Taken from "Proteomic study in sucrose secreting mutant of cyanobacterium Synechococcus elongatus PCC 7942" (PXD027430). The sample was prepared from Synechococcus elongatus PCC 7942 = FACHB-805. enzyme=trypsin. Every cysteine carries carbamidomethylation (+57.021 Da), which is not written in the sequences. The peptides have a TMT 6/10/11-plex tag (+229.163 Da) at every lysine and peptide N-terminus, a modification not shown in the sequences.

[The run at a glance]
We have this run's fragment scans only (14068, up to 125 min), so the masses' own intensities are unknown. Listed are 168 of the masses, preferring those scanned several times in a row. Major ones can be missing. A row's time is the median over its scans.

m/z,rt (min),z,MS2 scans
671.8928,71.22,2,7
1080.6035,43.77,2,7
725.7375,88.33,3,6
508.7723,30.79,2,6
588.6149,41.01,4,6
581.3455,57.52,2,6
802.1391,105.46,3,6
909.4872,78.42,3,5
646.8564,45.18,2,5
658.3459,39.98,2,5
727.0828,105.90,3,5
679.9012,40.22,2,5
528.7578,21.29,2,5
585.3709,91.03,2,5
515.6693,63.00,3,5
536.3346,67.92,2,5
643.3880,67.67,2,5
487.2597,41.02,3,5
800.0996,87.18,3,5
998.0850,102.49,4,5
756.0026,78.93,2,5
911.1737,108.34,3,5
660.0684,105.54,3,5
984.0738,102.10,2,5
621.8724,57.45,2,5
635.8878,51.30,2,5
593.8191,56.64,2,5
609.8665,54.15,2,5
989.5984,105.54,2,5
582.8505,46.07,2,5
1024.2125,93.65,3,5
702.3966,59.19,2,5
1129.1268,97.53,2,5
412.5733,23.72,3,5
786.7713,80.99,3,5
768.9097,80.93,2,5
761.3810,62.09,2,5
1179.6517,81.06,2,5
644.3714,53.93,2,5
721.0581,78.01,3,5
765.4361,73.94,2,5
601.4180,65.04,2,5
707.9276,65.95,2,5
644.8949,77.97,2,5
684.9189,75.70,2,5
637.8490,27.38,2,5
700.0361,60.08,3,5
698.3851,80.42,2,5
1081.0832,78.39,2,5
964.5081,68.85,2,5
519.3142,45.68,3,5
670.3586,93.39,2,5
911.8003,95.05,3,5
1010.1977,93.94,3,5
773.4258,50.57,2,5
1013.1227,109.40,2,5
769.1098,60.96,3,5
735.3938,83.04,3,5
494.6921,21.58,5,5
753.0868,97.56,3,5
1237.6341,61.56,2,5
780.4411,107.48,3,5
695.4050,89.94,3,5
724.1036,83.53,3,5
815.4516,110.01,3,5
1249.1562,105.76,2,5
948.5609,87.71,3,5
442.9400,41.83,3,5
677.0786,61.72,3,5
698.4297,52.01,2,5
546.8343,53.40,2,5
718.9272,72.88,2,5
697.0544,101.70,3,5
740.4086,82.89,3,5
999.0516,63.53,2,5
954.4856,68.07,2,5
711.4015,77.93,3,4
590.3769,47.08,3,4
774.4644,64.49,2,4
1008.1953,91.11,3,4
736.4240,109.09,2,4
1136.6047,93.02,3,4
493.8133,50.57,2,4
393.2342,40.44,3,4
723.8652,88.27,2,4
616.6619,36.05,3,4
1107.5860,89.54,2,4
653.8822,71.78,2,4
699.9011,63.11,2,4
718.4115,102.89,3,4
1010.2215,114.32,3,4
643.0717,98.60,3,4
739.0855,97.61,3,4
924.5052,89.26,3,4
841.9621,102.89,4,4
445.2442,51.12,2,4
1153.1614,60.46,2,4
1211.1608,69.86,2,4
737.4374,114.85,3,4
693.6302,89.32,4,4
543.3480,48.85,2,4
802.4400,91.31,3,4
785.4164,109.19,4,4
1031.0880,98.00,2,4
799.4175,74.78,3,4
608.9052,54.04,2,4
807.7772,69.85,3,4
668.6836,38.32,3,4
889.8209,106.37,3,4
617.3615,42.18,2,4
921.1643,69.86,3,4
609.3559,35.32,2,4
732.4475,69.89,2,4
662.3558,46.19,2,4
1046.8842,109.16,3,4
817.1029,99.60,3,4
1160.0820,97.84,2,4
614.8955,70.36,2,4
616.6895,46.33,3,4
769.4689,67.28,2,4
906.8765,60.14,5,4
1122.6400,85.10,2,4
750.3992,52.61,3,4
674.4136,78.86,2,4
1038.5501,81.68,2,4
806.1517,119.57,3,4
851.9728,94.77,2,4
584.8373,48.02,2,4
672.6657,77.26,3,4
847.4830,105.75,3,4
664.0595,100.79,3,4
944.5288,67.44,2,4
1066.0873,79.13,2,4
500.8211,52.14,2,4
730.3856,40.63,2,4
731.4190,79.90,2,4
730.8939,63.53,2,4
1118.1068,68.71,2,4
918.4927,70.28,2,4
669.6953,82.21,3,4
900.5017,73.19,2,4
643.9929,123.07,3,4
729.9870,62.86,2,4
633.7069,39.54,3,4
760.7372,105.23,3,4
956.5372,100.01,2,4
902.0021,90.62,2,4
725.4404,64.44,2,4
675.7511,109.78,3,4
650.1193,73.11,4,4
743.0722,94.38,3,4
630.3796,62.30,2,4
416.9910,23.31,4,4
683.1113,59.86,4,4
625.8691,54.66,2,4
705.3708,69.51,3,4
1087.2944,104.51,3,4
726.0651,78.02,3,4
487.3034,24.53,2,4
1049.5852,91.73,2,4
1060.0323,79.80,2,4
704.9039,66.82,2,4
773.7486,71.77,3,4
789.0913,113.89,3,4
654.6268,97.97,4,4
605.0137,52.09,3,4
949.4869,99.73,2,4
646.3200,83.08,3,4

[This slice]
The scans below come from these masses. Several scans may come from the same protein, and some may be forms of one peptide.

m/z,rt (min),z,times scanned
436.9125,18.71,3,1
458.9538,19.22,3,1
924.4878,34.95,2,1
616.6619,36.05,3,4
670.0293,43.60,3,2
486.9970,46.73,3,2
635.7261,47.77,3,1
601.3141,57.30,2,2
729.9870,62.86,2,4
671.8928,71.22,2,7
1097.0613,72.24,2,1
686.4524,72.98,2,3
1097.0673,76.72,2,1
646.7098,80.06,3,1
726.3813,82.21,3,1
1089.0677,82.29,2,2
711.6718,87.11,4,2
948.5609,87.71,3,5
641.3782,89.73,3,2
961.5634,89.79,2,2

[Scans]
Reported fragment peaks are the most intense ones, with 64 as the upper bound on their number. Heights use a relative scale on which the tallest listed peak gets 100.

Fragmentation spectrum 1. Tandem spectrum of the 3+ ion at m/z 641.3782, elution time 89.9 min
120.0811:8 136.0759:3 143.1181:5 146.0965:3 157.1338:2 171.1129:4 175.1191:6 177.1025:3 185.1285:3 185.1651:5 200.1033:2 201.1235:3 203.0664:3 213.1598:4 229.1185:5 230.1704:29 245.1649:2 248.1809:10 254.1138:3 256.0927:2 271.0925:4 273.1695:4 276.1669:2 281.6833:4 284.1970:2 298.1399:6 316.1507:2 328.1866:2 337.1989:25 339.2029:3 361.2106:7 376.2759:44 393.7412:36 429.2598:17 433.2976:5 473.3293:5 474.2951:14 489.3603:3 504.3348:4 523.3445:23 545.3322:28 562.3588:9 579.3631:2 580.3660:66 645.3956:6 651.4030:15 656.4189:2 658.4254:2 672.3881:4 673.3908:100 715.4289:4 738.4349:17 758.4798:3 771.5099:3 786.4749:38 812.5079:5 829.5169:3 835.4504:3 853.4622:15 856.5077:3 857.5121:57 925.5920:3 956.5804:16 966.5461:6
Best hit: MLAQLAVLDSAGFK (prob. 99%)
From: Large ribosomal subunit protein bL20 (rplT, Q31NR2)
Fragment matches: 120.0811 [imm F] | 143.1181 [int AV-CO] | 157.1338 [int LA-CO] | 171.1129 [int AV] | 185.1285 [int LA] | 185.1651 [int VL-CO] | 200.1033 [int AQ] | 201.1235 [int LD-CO] | 203.0664 [int DS] | 213.1598 [int VL] | 229.1185 [int LD] | 230.1704 [intact tag] | 284.1970 [int LAV] | 298.1399 [int LDS-H2O] | 316.1507 [int LDS] | 328.1866 [int VLD] | 361.2106 [b1] | 376.2759 [y1] | 474.2951 [b2] | 523.3445 [y2] | 545.3322 [b3] | 562.3588 [y3-H2O] | 580.3660 [y3] | 645.3956 [a4] | 651.4030 [y4] | 673.3908 [b4] | 738.4349 [y5] | 758.4798 [a5] | 786.4749 [b5] | 829.5169 [a6] | 835.4504 [y6-H2O] | 853.4622 [y6] | 857.5121 [b6] | 956.5804 [b7] | 966.5461 [y7]

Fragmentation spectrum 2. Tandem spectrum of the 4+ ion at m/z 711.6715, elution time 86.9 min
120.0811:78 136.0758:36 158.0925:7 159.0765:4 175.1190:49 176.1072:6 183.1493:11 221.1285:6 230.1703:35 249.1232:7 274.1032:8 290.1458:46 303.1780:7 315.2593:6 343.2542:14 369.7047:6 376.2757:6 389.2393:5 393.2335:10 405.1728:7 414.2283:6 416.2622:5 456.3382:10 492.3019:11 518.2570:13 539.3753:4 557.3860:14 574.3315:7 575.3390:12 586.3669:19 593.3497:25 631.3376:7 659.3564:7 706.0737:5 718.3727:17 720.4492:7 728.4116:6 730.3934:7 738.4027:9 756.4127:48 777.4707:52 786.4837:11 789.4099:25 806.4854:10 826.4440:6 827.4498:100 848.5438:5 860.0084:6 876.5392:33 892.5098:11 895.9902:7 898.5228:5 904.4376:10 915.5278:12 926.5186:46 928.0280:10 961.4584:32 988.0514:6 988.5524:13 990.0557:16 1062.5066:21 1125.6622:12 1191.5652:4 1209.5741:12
Best hit: LITYGVLAGDKEPIESIGLLGAR (prob. 99%)
From: Allophycocyanin alpha-B chain (syc1273_d, P11390)
Fragment matches: 136.0758 [imm Y] | 158.0925 [y1-NH3] | 175.1190 [y1] | 230.1703 [intact tag] | 303.1780 [y3] | 315.2593 [a1] | 343.2542 [b1] | 416.2622 [y4] | 456.3382 [b2] | 539.3753 [b3-H2O] | 557.3860 [b3] | 586.3669 [y6] | 659.3564 [int GDKE] | 720.4492 [b4] | 777.4707 [b5] | 786.4837 [y8] | 806.4854 [y13^2] | 848.5438 [a6] | 860.0084 [b12^2] | 876.5392 [b6] | 892.5098 [y15^2] | 915.5278 [y9] | 928.0280 [y16^2] | 1125.6622 [y11]
Probable second peptide in the scan: YVTYAVFTGDASILDDR, 3+, precursor 712.37. Ions: 290.1458 [y2] | 405.1728 [y3] | 492.3019 [b2] | 518.2570 [y4] | 593.3497 [b3] | 631.3376 [y5] | 718.3727 [y6] | 756.4127 [b4] | 789.4099 [y7] | 827.4498 [b5] | 904.4376 [y8] | 926.5186 [b6] | 961.4584 [y9] | 1062.5066 [y10] | 1209.5741 [y11]

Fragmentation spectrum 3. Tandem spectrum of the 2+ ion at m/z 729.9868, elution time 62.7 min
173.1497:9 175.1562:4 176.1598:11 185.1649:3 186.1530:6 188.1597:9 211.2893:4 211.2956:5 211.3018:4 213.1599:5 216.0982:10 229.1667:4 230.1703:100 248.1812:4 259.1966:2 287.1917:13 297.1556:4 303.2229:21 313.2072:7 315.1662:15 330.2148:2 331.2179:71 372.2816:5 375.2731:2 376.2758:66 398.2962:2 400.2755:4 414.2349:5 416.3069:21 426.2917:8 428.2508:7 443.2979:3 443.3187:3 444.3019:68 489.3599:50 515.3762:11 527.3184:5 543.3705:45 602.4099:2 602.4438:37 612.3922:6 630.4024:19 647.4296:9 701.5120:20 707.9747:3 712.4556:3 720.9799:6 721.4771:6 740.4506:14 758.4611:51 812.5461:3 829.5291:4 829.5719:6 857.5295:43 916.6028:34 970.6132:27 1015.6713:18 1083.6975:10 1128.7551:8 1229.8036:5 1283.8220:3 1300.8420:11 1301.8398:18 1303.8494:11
Best hit: TIVSQVILK (prob. 99%)
From: Allophycocyanin alpha-B chain (syc1273_d, P11390)
Fragment matches: 185.1649 [int IV-CO] | 213.1599 [int IV] | 216.0982 [int SQ] | 230.1703 [intact tag] | 297.1556 [int VSQ-H2O] | 303.2229 [a1] | 315.1662 [int VSQ] | 331.2179 [b1] | 376.2758 [y1] | 414.2349 [int VSQV] | 416.3069 [a2] | 426.2917 [b2-H2O] | 428.2508 [int IVSQ] | 444.3019 [b2] | 489.3599 [y2] | 515.3762 [a3] | 543.3705 [b3] | 602.4099 [a4] | 602.4438 [y3] | 612.3922 [b4-H2O] | 630.4024 [b4] | 701.5120 [y4] | 720.9799 [precursor-H2O^2] | 721.4771 [precursor-NH3^2] | 740.4506 [b5-H2O] | 758.4611 [b5] | 812.5461 [y5-NH3] | 829.5291 [a6] | 829.5719 [y5] | 857.5295 [b6] | 916.6028 [y6] | 970.6132 [b7] | 1015.6713 [y7] | 1083.6975 [b8] | 1128.7551 [y8]

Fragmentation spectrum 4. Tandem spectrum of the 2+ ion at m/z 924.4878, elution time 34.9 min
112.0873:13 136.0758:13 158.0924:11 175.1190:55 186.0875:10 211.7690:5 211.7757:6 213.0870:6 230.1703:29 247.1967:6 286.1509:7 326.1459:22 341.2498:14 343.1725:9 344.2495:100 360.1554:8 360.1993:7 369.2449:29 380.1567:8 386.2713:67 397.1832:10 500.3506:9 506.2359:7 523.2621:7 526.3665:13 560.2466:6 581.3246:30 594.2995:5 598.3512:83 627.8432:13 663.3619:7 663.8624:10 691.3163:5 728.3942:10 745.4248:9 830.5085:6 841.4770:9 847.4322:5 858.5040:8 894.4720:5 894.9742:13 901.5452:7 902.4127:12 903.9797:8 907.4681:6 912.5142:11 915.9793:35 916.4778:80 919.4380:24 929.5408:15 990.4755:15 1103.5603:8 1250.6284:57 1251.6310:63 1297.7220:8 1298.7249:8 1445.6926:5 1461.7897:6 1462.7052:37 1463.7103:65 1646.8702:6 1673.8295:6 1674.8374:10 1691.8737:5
Best hit: RPDFIAPGGNAYGQR (prob. 99%)
From: Allophycocyanin alpha-B chain (syc1273_d, P11390)
Fragment matches: 112.0873 [imm R-NH3] | 136.0758 [imm Y] | 158.0924 [y1-NH3] | 175.1190 [y1] | 186.0875 [int NA] | 213.0870 [int PD] | 230.1703 [intact tag] | 286.1509 [y2-NH3] | 326.1459 [int PGGN] | 343.1725 [y3-NH3] | 360.1554 [int PDF] | 360.1993 [y3] | 386.2713 [b1] | 397.1832 [int PGGNA] | 506.2359 [y4-NH3] | 523.2621 [y4] | 560.2466 [int PGGNAY] | 581.3246 [b3-NH3] | 594.2995 [y5] | 598.3512 [b3] | 627.8432 [b10^2] | 663.3619 [b11^2] | 663.8624 [b11^2+i] | 691.3163 [y6-NH3] | 728.3942 [b4-NH3] | 745.4248 [b4] | 830.5085 [a5] | 841.4770 [b5-NH3] | 858.5040 [b5] | 901.5452 [a6] | 902.4127 [y9-NH3] | 912.5142 [b6-NH3] | 915.9793 [precursor-NH3^2] | 919.4380 [y9] | 929.5408 [b6] | 990.4755 [y10] | 1103.5603 [y11] | 1250.6284 [y12] | 1251.6310 [y12+i] | 1445.6926 [y14-NH3] | 1462.7052 [y14] | 1463.7103 [y14+i]

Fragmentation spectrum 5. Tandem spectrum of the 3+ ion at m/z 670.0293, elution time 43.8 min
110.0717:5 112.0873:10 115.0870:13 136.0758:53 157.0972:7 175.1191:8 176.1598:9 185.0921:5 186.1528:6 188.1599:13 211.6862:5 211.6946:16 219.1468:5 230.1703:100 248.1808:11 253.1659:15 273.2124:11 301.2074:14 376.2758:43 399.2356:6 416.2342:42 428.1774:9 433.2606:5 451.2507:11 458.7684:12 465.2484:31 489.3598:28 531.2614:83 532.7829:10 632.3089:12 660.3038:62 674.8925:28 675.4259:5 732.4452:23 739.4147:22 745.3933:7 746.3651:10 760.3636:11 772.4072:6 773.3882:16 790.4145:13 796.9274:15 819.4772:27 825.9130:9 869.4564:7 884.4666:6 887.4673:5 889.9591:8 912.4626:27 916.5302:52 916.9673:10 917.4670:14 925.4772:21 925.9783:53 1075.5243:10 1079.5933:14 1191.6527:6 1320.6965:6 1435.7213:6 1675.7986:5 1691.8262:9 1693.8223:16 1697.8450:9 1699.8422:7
Best hit: ADDELRYPSGGELK (prob. 99%)
From: Allophycocyanin alpha-B chain (syc1273_d, P11390)
Fragment matches: 112.0873 [imm R-NH3] | 136.0758 [imm Y] | 157.0972 [int PS-CO] | 185.0921 [int PS] | 230.1703 [intact tag] | 273.2124 [a1] | 301.2074 [b1] | 376.2758 [y1] | 399.2356 [int ELR] | 416.2342 [b2] | 428.1774 [int PSGGE] | 458.7684 [y7^2] | 465.2484 [b6^2] | 489.3598 [y2] | 531.2614 [b3] | 632.3089 [a4] | 660.3038 [b4] | 674.8925 [y10^2] | 675.4259 [y4] | 732.4452 [y5] | 739.4147 [y11^2] | 745.3933 [a5] | 760.3636 [b12^2] | 773.3882 [b5] | 796.9274 [y12^2] | 819.4772 [y6] | 912.4626 [b6-NH3] | 916.5302 [y7] | 1075.5243 [b7-NH3] | 1079.5933 [y8]

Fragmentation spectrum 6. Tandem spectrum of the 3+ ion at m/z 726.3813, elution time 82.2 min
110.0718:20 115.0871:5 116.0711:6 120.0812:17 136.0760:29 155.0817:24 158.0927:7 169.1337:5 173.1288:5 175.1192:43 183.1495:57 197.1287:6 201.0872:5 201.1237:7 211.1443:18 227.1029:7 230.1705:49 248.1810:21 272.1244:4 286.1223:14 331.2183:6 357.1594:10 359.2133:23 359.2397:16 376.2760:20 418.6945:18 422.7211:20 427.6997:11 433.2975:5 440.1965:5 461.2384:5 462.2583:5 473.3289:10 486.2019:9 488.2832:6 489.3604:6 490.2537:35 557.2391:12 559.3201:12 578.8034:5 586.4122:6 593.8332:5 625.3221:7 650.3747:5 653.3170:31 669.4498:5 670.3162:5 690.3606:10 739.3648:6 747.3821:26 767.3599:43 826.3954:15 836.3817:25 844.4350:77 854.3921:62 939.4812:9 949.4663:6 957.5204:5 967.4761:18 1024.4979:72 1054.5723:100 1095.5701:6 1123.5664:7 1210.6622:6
Best hit: EMYNSLGVPLPGMAEAIR (prob. 99%)
From: Allophycocyanin alpha-B chain (syc1273_d, P11390)
Fragment matches: 136.0760 [imm Y] | 155.0817 [int PG] | 158.0927 [y1-NH3] | 169.1337 [int VP-CO] | 173.1288 [int SL-CO] | 175.1192 [y1] | 183.1495 [int PL-CO] | 197.1287 [int VP] | 201.0872 [int AE] | 201.1237 [int SL] | 211.1443 [int PL] | 230.1705 [intact tag] | 272.1244 [int AEA] | 286.1223 [int PGM] | 331.2183 [a1] | 357.1594 [int PGMA] | 359.2133 [b1] | 359.2397 [y3] | 422.7211 [y8^2] | 462.2583 [a2] | 486.2019 [int PGMAE] | 488.2832 [y4] | 490.2537 [b2] | 557.2391 [int PGMAEA] | 559.3201 [y5] | 625.3221 [a3] | 653.3170 [b3] | 690.3606 [y6] | 739.3648 [a4] | 747.3821 [y7] | 767.3599 [b4] | 826.3954 [a5] | 836.3817 [b5-H2O] | 844.4350 [y8] | 854.3921 [b5] | 939.4812 [a6] | 949.4663 [b6-H2O] | 957.5204 [y9] | 967.4761 [b6] | 1024.4979 [b7] | 1054.5723 [y10] | 1095.5701 [a8] | 1123.5664 [b8] | 1210.6622 [y12]

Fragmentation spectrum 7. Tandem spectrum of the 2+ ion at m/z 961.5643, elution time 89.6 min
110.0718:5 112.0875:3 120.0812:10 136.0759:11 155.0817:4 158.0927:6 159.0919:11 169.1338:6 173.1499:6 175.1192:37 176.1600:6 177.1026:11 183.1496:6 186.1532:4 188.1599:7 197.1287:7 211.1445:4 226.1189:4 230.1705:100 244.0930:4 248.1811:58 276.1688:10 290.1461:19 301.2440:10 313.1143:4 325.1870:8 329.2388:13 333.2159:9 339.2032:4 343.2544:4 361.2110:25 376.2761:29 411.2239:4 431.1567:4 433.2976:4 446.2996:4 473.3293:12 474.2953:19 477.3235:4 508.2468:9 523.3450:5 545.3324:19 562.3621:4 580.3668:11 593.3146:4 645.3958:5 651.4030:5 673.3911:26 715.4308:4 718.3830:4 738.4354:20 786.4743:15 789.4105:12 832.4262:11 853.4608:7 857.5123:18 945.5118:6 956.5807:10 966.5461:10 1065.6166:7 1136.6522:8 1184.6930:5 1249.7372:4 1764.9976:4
Same neutral mass as scan 1, at another charge and at about the same time. Recurring here: that scan's b7, y1, y2, y3, y4, y5, y6 and y7.
Best hit: MLAQLAVLDSAGFK (prob. 99%)
From: Large ribosomal subunit protein bL20 (rplT, Q31NR2)
Fragment matches: 120.0812 [imm F] | 230.1705 [intact tag] | 333.2159 [a1] | 361.2110 [b1] | 376.2761 [y1] | 446.2996 [a2] | 474.2953 [b2] | 523.3450 [y2] | 545.3324 [b3] | 580.3668 [y3] | 645.3958 [a4] | 651.4030 [y4] | 673.3911 [b4] | 738.4354 [y5] | 786.4743 [b5] | 853.4608 [y6] | 857.5123 [b6] | 956.5807 [b7] | 966.5461 [y7] | 1065.6166 [y8] | 1136.6522 [y9] | 1184.6930 [b9] | 1249.7372 [y10]

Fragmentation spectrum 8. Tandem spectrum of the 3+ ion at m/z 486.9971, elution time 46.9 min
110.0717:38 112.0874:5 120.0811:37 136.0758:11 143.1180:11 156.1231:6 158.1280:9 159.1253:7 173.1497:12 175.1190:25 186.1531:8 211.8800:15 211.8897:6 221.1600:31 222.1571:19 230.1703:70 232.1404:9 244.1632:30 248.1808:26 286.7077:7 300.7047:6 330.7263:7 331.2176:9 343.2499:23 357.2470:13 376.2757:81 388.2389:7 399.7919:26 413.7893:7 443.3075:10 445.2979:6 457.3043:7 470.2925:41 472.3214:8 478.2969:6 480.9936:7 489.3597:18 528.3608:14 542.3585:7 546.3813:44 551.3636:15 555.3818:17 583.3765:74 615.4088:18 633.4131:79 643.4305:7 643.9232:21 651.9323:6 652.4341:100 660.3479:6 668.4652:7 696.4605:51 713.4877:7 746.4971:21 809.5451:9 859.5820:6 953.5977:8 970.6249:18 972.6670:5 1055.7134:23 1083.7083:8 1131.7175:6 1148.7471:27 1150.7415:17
Same neutral mass as scan 3, at another charge, but 16 min earlier. Shared peaks include that scan's b1, y1 and y2.
Best hit: TIVSQVILK (prob. 80%)
From: Allophycocyanin alpha-B chain (syc1273_d, P11390), if the peptide is right
Fragment matches: 230.1703 [intact tag] | 331.2176 [b1] | 376.2757 [y1] | 480.9936 [precursor-H2O^3] | 489.3597 [y2]

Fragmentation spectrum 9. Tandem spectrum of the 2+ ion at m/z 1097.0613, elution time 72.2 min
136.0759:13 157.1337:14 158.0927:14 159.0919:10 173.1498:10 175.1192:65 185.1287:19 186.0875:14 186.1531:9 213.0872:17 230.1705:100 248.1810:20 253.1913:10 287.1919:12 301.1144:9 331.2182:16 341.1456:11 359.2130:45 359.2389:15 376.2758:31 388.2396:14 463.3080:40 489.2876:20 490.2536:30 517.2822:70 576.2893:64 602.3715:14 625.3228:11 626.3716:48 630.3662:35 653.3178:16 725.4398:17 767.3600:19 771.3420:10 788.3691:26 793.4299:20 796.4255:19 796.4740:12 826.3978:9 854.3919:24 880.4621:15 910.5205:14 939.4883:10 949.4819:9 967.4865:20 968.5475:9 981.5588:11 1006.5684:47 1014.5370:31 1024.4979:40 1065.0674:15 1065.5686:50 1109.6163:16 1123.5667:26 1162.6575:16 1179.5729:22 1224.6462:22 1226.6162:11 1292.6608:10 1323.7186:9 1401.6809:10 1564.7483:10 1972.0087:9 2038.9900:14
Compared with scan 6, the neutral mass is about 15.99 Da heavier. The peaks in common include that scan's b2, b3, b4, b5, b7, b8, y1 and y3.
Best hit: EMYNSLGVPLPGM[+15.9949]AEAIR (prob. 95%)
From: Allophycocyanin alpha-B chain (syc1273_d, P11390)
Fragment matches: 136.0759 [imm Y] | 158.0927 [y1-NH3] | 175.1192 [y1] | 230.1705 [intact tag] | 331.2182 [a1] | 359.2130 [b1] | 359.2389 [y3] | 490.2536 [b2] | 625.3228 [a3] | 653.3178 [b3] | 767.3600 [b4] | 826.3978 [a5] | 854.3919 [b5] | 1006.5684 [y10-CH4SO] | 1024.4979 [b7] | 1065.0674 [precursor-CH4SO^2] | 1123.5667 [b8] | 1162.6575 [y12-CH4SO]

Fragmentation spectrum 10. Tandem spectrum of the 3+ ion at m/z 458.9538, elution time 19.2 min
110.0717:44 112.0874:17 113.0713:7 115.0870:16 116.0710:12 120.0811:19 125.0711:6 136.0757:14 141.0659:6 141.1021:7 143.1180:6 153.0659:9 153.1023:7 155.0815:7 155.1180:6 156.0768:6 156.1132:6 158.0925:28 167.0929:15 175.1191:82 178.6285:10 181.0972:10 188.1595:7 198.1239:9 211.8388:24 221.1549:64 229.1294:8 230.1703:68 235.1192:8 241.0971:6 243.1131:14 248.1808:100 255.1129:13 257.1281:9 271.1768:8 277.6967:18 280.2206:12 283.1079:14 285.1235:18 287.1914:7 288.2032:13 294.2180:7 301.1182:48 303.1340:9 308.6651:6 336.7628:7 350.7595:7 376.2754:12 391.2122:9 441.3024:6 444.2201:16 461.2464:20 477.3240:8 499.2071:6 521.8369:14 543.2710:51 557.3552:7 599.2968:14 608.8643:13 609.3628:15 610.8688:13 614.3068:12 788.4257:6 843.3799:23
Best hit: KIVDQASR (prob. 99%)
From: Allophycocyanin alpha-B chain (syc1273_d, P11390)
Fragment matches: 112.0874 [imm R-NH3] | 158.0925 [y1-NH3] | 175.1191 [y1] | 230.1703 [intact tag] | 294.2180 [b1^2] | 350.7595 [b2^2] | 444.2201 [y4-NH3] | 461.2464 [y4] | 521.8369 [b5^2] | 557.3552 [b6^2] | 788.4257 [y7]

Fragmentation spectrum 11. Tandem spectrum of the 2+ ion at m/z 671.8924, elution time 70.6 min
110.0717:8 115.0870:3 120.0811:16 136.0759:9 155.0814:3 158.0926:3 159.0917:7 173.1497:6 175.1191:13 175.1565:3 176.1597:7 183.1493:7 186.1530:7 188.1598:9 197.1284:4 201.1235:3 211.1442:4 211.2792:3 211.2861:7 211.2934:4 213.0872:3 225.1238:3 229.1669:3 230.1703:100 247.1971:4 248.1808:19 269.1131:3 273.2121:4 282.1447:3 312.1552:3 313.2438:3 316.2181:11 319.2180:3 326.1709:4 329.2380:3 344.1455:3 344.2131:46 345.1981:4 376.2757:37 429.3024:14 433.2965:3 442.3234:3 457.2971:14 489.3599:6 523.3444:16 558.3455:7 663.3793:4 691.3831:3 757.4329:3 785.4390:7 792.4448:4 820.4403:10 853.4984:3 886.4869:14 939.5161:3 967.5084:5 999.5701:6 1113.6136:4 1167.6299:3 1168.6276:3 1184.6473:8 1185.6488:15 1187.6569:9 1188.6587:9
Best hit: NITDFFK (prob. 99%)
From: Allophycocyanin alpha-B chain (syc1273_d, P11390)
Fragment matches: 120.0811 [imm F] | 230.1703 [intact tag] | 316.2181 [a1] | 344.2131 [b1] | 376.2757 [y1] | 429.3024 [a2] | 457.2971 [b2] | 523.3444 [y2] | 558.3455 [b3] | 663.3793 [precursor-NH3^2] | 785.4390 [y4] | 792.4448 [a5] | 820.4403 [b5] | 886.4869 [y5] | 939.5161 [a6] | 967.5084 [b6] | 999.5701 [y6]

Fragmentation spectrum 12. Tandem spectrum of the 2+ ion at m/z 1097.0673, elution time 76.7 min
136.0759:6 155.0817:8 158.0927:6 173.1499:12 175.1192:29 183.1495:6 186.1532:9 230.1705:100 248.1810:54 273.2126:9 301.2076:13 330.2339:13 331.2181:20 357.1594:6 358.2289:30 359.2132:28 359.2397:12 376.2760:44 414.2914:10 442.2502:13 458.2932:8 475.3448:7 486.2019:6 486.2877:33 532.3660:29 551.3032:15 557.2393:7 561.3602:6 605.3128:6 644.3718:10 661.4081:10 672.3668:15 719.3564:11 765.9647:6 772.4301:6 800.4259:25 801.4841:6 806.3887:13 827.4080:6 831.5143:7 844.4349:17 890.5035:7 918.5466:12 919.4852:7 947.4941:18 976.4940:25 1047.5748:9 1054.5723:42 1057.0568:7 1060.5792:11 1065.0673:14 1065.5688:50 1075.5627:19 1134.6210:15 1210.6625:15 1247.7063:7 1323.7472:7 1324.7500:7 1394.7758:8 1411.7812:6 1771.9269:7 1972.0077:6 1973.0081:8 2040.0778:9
Same precursor as scan 9, but 4 min later. A modification may sit on another residue here, which would move the fragments between the two sites. Recurring here: scan 9's b1, y1 and y3.
Best hit: EM[+15.9949]YNSLGVPLPGMAEAIR (prob. 90%)
From: Allophycocyanin alpha-B chain (syc1273_d, P11390)
Fragment matches: 136.0759 [imm Y] | 158.0927 [y1-NH3] | 175.1192 [y1] | 230.1705 [intact tag] | 331.2181 [a1] | 359.2132 [b1] | 359.2397 [y3] | 442.2502 [b2-CH4SO] | 605.3128 [b3-CH4SO] | 719.3564 [b4-CH4SO] | 806.3887 [b5-CH4SO] | 827.4080 [y8-NH3] | 844.4349 [y8] | 976.4940 [b7-CH4SO] | 1054.5723 [y10] | 1065.0673 [precursor-CH4SO^2] | 1075.5627 [b8-CH4SO] | 1210.6625 [y12] | 1323.7472 [y13] | 1324.7500 [y13+i]

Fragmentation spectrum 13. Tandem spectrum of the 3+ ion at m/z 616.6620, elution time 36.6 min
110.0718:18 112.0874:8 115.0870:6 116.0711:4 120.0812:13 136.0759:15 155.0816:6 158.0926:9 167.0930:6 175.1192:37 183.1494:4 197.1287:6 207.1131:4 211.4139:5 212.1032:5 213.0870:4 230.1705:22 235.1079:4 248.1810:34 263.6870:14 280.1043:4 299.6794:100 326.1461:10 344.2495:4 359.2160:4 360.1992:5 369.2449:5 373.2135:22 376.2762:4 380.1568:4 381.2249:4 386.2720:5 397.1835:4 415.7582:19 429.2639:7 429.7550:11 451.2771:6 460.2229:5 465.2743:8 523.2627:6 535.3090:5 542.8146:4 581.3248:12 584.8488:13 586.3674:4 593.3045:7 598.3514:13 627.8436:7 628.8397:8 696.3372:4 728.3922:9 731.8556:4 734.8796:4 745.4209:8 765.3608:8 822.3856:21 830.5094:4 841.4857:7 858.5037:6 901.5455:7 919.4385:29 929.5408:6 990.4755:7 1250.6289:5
The same neutral mass as scan 4, at another charge, but 2 min later. Recurring here: that scan's b6, b10^2, y1, y3, y4, y9, y10 and y12.
Best hit: RPDFIAPGGNAYGQR (prob. 99%)
From: Allophycocyanin alpha-B chain (syc1273_d, P11390)
Fragment matches: 112.0874 [imm R-NH3] | 120.0812 [imm F] | 136.0759 [imm Y] | 155.0816 [int PG] | 158.0926 [y1-NH3] | 175.1192 [y1] | 207.1131 [int AY-CO] | 212.1032 [int PGG] | 213.0870 [int PD] | 230.1705 [intact tag] | 235.1079 [int AY] | 299.6794 [b3^2] | 326.1461 [int PGGN] | 360.1992 [y3] | 373.2135 [b4^2] | 386.2720 [b1] | 397.1835 [int PGGNA] | 429.7550 [b5^2] | 460.2229 [y9^2] | 465.2743 [b6^2] | 523.2627 [y4] | 581.3248 [b3-NH3] | 598.3514 [b3] | 627.8436 [b10^2] | 728.3922 [b4-NH3] | 731.8556 [y14^2] | 745.4209 [b4] | 765.3608 [y7] | 822.3856 [y8] | 830.5094 [a5] | 858.5037 [b5] | 901.5455 [a6] | 919.4385 [y9] | 929.5408 [b6] | 990.4755 [y10] | 1250.6289 [y12]

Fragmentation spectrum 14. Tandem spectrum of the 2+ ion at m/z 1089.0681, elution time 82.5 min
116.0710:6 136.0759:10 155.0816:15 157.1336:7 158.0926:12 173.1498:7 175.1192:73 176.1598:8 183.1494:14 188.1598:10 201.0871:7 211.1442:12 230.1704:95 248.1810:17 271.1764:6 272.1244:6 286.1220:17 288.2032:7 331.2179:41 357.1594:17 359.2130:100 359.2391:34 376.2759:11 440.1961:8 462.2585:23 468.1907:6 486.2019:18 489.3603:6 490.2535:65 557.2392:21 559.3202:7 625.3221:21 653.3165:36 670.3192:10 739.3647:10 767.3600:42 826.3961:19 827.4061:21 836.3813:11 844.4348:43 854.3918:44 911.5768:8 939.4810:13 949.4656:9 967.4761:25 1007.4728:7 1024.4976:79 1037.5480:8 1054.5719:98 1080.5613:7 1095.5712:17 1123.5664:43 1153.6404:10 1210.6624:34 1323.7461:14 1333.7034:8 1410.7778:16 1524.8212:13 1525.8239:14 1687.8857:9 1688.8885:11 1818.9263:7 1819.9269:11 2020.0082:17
The same neutral mass as scan 6, at another charge and at about the same time. Recurring here: that scan's b7, b8, y1, y3, y5, y8, y10 and y12.
Best hit: EMYNSLGVPLPGMAEAIR (prob. 99%)
From: Allophycocyanin alpha-B chain (syc1273_d, P11390)
Fragment matches: 136.0759 [imm Y] | 155.0816 [int PG] | 158.0926 [y1-NH3] | 175.1192 [y1] | 183.1494 [int PL-CO] | 201.0871 [int AE] | 211.1442 [int PL] | 230.1704 [intact tag] | 271.1764 [y2-NH3] | 272.1244 [int AEA] | 286.1220 [int PGM] | 288.2032 [y2] | 331.2179 [a1] | 357.1594 [int PGMA] | 359.2130 [b1] | 359.2391 [y3] | 462.2585 [a2] | 486.2019 [int PGMAE] | 490.2535 [b2] | 557.2392 [int PGMAEA] | 559.3202 [y5] | 625.3221 [a3] | 653.3165 [b3] | 739.3647 [a4] | 767.3600 [b4] | 826.3961 [a5] | 827.4061 [y8-NH3] | 836.3813 [b5-H2O] | 844.4348 [y8] | 854.3918 [b5] | 939.4810 [a6] | 949.4656 [b6-H2O] | 967.4761 [b6] | 1007.4728 [b7-NH3] | 1024.4976 [b7] | 1037.5480 [y10-NH3] | 1054.5719 [y10] | 1080.5613 [precursor-NH3^2] | 1095.5712 [a8] | 1123.5664 [b8] | 1153.6404 [y11] | 1210.6624 [y12] | 1323.7461 [y13] | 1333.7034 [b10] | 1410.7778 [y14] | 1524.8212 [y15] | 1525.8239 [y15+i] | 1687.8857 [y16] | 1688.8885 [y16+i]

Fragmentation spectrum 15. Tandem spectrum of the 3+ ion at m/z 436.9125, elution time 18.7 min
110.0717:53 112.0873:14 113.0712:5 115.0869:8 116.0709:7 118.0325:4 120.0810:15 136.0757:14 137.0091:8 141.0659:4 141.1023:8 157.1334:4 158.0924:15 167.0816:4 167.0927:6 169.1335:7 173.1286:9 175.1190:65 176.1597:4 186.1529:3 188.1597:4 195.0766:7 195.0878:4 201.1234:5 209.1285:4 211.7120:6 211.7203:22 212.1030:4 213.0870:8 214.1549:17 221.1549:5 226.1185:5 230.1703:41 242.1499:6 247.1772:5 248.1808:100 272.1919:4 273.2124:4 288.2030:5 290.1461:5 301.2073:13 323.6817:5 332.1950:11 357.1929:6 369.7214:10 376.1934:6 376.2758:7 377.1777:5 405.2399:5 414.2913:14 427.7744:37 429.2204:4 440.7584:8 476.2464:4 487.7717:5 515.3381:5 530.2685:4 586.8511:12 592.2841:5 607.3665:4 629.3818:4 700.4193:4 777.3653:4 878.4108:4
Best hit: ALTNAYRDR (prob. 99%)
From: Large ribosomal subunit protein bL20 (rplT, Q31NR2)
Fragment matches: 112.0873 [imm R-NH3] | 136.0757 [imm Y] | 158.0924 [y1-NH3] | 175.1190 [y1] | 230.1703 [intact tag] | 273.2124 [a1] | 290.1461 [y2] | 301.2073 [b1] | 414.2913 [b2] | 429.2204 [y3-NH3] | 515.3381 [b3] | 592.2841 [y4-NH3] | 629.3818 [b4] | 700.4193 [b5] | 777.3653 [y6-NH3] | 878.4108 [y7-NH3]

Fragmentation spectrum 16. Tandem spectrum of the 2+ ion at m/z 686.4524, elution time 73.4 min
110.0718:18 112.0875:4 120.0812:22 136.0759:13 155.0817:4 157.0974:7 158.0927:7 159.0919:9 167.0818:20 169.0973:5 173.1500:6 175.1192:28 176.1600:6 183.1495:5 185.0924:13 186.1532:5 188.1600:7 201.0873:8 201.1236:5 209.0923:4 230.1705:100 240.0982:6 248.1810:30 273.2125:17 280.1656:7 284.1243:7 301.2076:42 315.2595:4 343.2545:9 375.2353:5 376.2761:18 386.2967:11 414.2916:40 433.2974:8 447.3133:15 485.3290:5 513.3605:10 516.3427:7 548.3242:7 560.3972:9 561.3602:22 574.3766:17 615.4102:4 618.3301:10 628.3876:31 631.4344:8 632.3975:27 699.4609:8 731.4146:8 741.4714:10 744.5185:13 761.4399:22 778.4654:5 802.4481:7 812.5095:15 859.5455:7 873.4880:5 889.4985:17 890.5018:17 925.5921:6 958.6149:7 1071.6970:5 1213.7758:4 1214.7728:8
Best hit: AIVDLALKA (prob. 99%)
From: Large ribosomal subunit protein bL20 (rplT, Q31NR2)
Fragment matches: 230.1705 [intact tag] | 273.2125 [a1] | 301.2076 [b1] | 386.2967 [a2] | 414.2916 [b2] | 447.3133 [y2] | 513.3605 [b3] | 560.3972 [y3] | 628.3876 [b4] | 631.4344 [y4] | 741.4714 [b5] | 744.5185 [y5] | 812.5095 [b6] | 859.5455 [y6] | 925.5921 [b7] | 958.6149 [y7] | 1071.6970 [y8]

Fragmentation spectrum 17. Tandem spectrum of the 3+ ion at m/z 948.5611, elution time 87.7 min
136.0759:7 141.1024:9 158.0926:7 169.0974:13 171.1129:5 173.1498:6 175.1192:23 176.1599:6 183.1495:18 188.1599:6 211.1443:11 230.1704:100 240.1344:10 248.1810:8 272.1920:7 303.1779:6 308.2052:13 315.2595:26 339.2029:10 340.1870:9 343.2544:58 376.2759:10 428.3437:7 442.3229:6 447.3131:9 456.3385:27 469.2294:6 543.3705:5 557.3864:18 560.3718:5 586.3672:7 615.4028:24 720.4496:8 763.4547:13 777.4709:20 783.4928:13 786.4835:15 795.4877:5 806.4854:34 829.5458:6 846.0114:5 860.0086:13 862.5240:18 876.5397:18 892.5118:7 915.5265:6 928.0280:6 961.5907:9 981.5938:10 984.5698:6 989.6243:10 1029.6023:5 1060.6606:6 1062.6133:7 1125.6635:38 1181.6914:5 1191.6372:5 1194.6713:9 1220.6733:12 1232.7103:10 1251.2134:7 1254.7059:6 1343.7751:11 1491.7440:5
Same neutral mass as scan 2, in a different charge state. The peaks in common include scan 2's y3, y6, y8, y9, y11, y13^2, y15^2 and y16^2.
Best hit: LITYGVLAGDKEPIESIGLLGAR (prob. 99%)
From: Allophycocyanin alpha-B chain (syc1273_d, P11390)
Fragment matches: 136.0759 [imm Y] | 158.0926 [y1-NH3] | 171.1129 [int IG] | 175.1192 [y1] | 183.1495 [int PI-CO] | 211.1443 [int PI] | 230.1704 [intact tag] | 303.1779 [y3] | 315.2595 [a1] | 340.1870 [int EPI] | 343.2544 [b1] | 428.3437 [a2] | 456.3385 [b2] | 469.2294 [int EPIE] | 557.3864 [b3] | 586.3672 [y6] | 720.4496 [b4] | 777.4709 [b5] | 786.4835 [y8] | 795.4877 [b11^2] | 806.4854 [y13^2] | 860.0086 [b12^2] | 876.5397 [b6] | 892.5118 [y15^2] | 915.5265 [y9] | 928.0280 [y16^2] | 984.5698 [y17^2] | 989.6243 [b7] | 1029.6023 [b15^2] | 1060.6606 [b8] | 1062.6133 [y19^2] | 1125.6635 [y11] | 1194.6713 [y21^2] | 1232.7103 [b10] | 1251.2134 [y22^2] | 1254.7059 [y12]

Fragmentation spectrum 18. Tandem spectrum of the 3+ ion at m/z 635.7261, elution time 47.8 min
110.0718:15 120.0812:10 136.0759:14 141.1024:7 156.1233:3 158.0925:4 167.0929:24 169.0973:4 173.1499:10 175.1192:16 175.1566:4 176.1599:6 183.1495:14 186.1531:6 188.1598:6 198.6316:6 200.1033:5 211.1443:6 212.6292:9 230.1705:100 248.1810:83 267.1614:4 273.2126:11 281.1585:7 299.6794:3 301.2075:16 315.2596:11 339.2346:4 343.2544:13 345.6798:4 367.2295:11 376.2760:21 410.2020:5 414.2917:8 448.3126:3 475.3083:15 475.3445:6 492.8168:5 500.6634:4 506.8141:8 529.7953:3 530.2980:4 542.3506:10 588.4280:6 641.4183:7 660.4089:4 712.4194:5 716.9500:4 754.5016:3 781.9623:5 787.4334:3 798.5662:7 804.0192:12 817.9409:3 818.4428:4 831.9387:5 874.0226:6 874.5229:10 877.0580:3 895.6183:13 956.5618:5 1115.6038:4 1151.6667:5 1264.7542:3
Best hit: IAQVLSDSEKK (prob. 99%)
From: Allophycocyanin alpha-B chain (syc1273_d, P11390)
Fragment matches: 230.1705 [intact tag] | 315.2596 [a1] | 343.2544 [b1] | 376.2760 [y1] | 414.2917 [b2] | 475.3083 [y4^2] | 542.3506 [b3] | 641.4183 [b4] | 754.5016 [b5] | 781.9623 [y10^2] | 956.5618 [b7] | 1151.6667 [y6] | 1264.7542 [y7]

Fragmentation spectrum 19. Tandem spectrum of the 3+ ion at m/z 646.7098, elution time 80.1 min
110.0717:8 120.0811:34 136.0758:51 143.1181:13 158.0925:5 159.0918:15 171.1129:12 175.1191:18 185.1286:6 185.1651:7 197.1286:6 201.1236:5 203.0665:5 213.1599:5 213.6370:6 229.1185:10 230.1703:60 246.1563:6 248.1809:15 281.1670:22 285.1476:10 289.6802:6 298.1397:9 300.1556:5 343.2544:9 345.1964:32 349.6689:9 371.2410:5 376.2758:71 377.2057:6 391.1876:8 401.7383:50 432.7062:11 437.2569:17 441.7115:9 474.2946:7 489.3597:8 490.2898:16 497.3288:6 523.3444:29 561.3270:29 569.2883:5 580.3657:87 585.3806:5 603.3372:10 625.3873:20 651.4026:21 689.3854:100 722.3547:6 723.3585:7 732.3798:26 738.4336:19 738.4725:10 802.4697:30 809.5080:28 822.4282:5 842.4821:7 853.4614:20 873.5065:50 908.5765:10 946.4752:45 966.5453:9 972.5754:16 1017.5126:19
Against scan 7, the neutral mass is about 15.99 Da heavier. The peaks in common include that scan's y1, y2, y3, y4, y5, y6 and y7. Moved by the same mass: scan 7's b1 to 377.2057, b2 to 490.2898, b3 to 561.3270, b4 to 689.3854, b5 to 802.4697.
Best hit: M[+15.9949]LAQLAVLDSAGFK (prob. 99%)
From: Large ribosomal subunit protein bL20 (rplT, Q31NR2)
Fragment matches: 120.0811 [imm F] | 143.1181 [int AV-CO] | 171.1129 [int AV] | 185.1286 [int LA] | 185.1651 [int VL-CO] | 201.1236 [int LD-CO] | 203.0665 [int DS] | 213.1599 [int VL] | 229.1185 [int LD] | 230.1703 [intact tag] | 376.2758 [y1] | 377.2057 [b1] | 490.2898 [b2] | 497.3288 [b3-CH4SO] | 523.3444 [y2] | 561.3270 [b3] | 580.3657 [y3] | 625.3873 [b4-CH4SO] | 651.4026 [y4] | 689.3854 [b4] | 738.4336 [y5] | 738.4725 [b5-CH4SO] | 802.4697 [b5] | 809.5080 [b6-CH4SO] | 853.4614 [y6] | 873.5065 [b6] | 908.5765 [b7-CH4SO] | 966.5453 [y7] | 972.5754 [b7]

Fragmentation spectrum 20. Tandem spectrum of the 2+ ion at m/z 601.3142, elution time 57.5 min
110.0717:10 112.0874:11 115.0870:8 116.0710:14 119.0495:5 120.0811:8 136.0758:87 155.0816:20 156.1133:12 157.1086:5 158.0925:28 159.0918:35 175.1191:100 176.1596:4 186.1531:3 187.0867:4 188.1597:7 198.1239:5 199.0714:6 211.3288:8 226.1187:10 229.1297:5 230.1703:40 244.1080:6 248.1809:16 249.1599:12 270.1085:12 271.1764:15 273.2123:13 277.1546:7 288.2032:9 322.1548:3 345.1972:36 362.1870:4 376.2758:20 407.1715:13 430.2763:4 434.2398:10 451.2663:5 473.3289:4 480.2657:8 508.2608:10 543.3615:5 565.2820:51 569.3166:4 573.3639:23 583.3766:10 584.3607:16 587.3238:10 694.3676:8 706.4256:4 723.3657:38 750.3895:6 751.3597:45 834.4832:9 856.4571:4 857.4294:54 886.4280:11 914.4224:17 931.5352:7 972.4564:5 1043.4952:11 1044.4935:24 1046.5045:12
Best hit: DYGWYLR (prob. 99%)
From: Allophycocyanin alpha-B chain (syc1273_d, P11390)
Fragment matches: 112.0874 [imm R-NH3] | 136.0758 [imm Y] | 157.1086 [y1-H2O] | 158.0925 [y1-NH3] | 159.0918 [imm W] | 175.1191 [y1] | 230.1703 [intact tag] | 244.1080 [int GW] | 249.1599 [int YL-CO] | 271.1764 [y2-NH3] | 277.1546 [int YL] | 288.2032 [y2] | 345.1972 [b1] | 407.1715 [int YGW] | 434.2398 [y3-NH3] | 451.2663 [y3] | 480.2657 [a2] | 508.2608 [b2] | 565.2820 [b3] | 694.3676 [y5] | 723.3657 [a4] | 751.3597 [b4] | 857.4294 [y6] | 886.4280 [a5] | 914.4224 [b5]

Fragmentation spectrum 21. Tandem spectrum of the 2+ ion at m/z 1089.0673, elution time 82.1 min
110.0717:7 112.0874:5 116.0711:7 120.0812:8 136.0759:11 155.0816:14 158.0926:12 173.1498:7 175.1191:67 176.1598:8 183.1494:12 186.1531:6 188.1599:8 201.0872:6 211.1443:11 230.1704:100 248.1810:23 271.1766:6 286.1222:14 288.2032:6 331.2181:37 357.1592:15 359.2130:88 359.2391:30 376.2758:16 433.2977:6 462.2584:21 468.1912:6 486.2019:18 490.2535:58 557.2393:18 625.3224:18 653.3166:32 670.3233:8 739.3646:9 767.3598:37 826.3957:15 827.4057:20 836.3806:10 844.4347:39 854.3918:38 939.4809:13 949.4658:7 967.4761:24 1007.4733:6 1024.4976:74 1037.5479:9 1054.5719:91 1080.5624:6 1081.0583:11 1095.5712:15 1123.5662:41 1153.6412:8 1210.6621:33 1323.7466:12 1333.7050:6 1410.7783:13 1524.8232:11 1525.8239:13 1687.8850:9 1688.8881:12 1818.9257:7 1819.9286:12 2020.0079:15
Same precursor as scan 14 and at about the same time. Shared peaks include scan 14's y8, y10, y11, y12, y13, y14, y15 and y16.
Best hit: EMYNSLGVPLPGMAEAIR (prob. 99%)
From: Allophycocyanin alpha-B chain (syc1273_d, P11390)
Fragment matches: 112.0874 [imm R-NH3] | 136.0759 [imm Y] | 155.0816 [int PG] | 158.0926 [y1-NH3] | 175.1191 [y1] | 183.1494 [int PL-CO] | 201.0872 [int AE] | 211.1443 [int PL] | 230.1704 [intact tag] | 271.1766 [y2-NH3] | 286.1222 [int PGM] | 288.2032 [y2] | 331.2181 [a1] | 357.1592 [int PGMA] | 359.2130 [b1] | 359.2391 [y3] | 462.2584 [a2] | 486.2019 [int PGMAE] | 490.2535 [b2] | 557.2393 [int PGMAEA] | 625.3224 [a3] | 653.3166 [b3] | 739.3646 [a4] | 767.3598 [b4] | 826.3957 [a5] | 827.4057 [y8-NH3] | 836.3806 [b5-H2O] | 844.4347 [y8] | 854.3918 [b5] | 939.4809 [a6] | 949.4658 [b6-H2O] | 967.4761 [b6] | 1007.4733 [b7-NH3] | 1024.4976 [b7] | 1037.5479 [y10-NH3] | 1054.5719 [y10] | 1080.5624 [precursor-NH3^2] | 1081.0583 [precursor-NH3^2+i] | 1095.5712 [a8] | 1123.5662 [b8] | 1153.6412 [y11] | 1210.6621 [y12] | 1323.7466 [y13] | 1333.7050 [b10] | 1410.7783 [y14] | 1524.8232 [y15] | 1525.8239 [y15+i] | 1687.8850 [y16] | 1688.8881 [y16+i]

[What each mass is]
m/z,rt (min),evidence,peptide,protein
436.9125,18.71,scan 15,ALTNAYRDR,rplT
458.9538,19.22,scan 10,KIVDQASR,syc1273_d
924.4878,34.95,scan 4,RPDFIAPGGNAYGQR,syc1273_d
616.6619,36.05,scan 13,RPDFIAPGGNAYGQR,syc1273_d
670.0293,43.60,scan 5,ADDELRYPSGGELK,syc1273_d
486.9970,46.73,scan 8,TIVSQVILK (uncertain),"syc1273_d, if the peptide is right"
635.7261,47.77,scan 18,IAQVLSDSEKK,syc1273_d
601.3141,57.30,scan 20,DYGWYLR,syc1273_d
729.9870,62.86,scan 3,TIVSQVILK,syc1273_d
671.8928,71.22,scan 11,NITDFFK,syc1273_d
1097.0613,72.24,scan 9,EMYNSLGVPLPGM[+15.9949]AEAIR,syc1273_d
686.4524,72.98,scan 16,AIVDLALKA,rplT
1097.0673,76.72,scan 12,EM[+15.9949]YNSLGVPLPGMAEAIR,syc1273_d
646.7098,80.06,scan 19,M[+15.9949]LAQLAVLDSAGFK,rplT
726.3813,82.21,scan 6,EMYNSLGVPLPGMAEAIR,syc1273_d
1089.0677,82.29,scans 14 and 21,EMYNSLGVPLPGMAEAIR,syc1273_d
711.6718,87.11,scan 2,LITYGVLAGDKEPIESIGLLGAR,syc1273_d
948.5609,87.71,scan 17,LITYGVLAGDKEPIESIGLLGAR,syc1273_d
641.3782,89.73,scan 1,MLAQLAVLDSAGFK,rplT
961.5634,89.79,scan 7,MLAQLAVLDSAGFK,rplT

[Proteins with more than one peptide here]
- Scans 1, 7, 15, 16 and 19: 3 peptides of Large ribosomal subunit protein bL20 (rplT, Q31NR2). These scans cover residues 42-50 and 94-116 of its 116 residues.
- Scans 2, 3, 4, 5, 6, 9, 10, 11, 12, 13, 14, 17, 18, 20 and 21: 9 peptides of Allophycocyanin alpha-B chain (syc1273_d, P11390). These scans cover residues 2-31, 39-56, 62-76 and 84-131 of its 163 residues. Scan 8 may belong here too.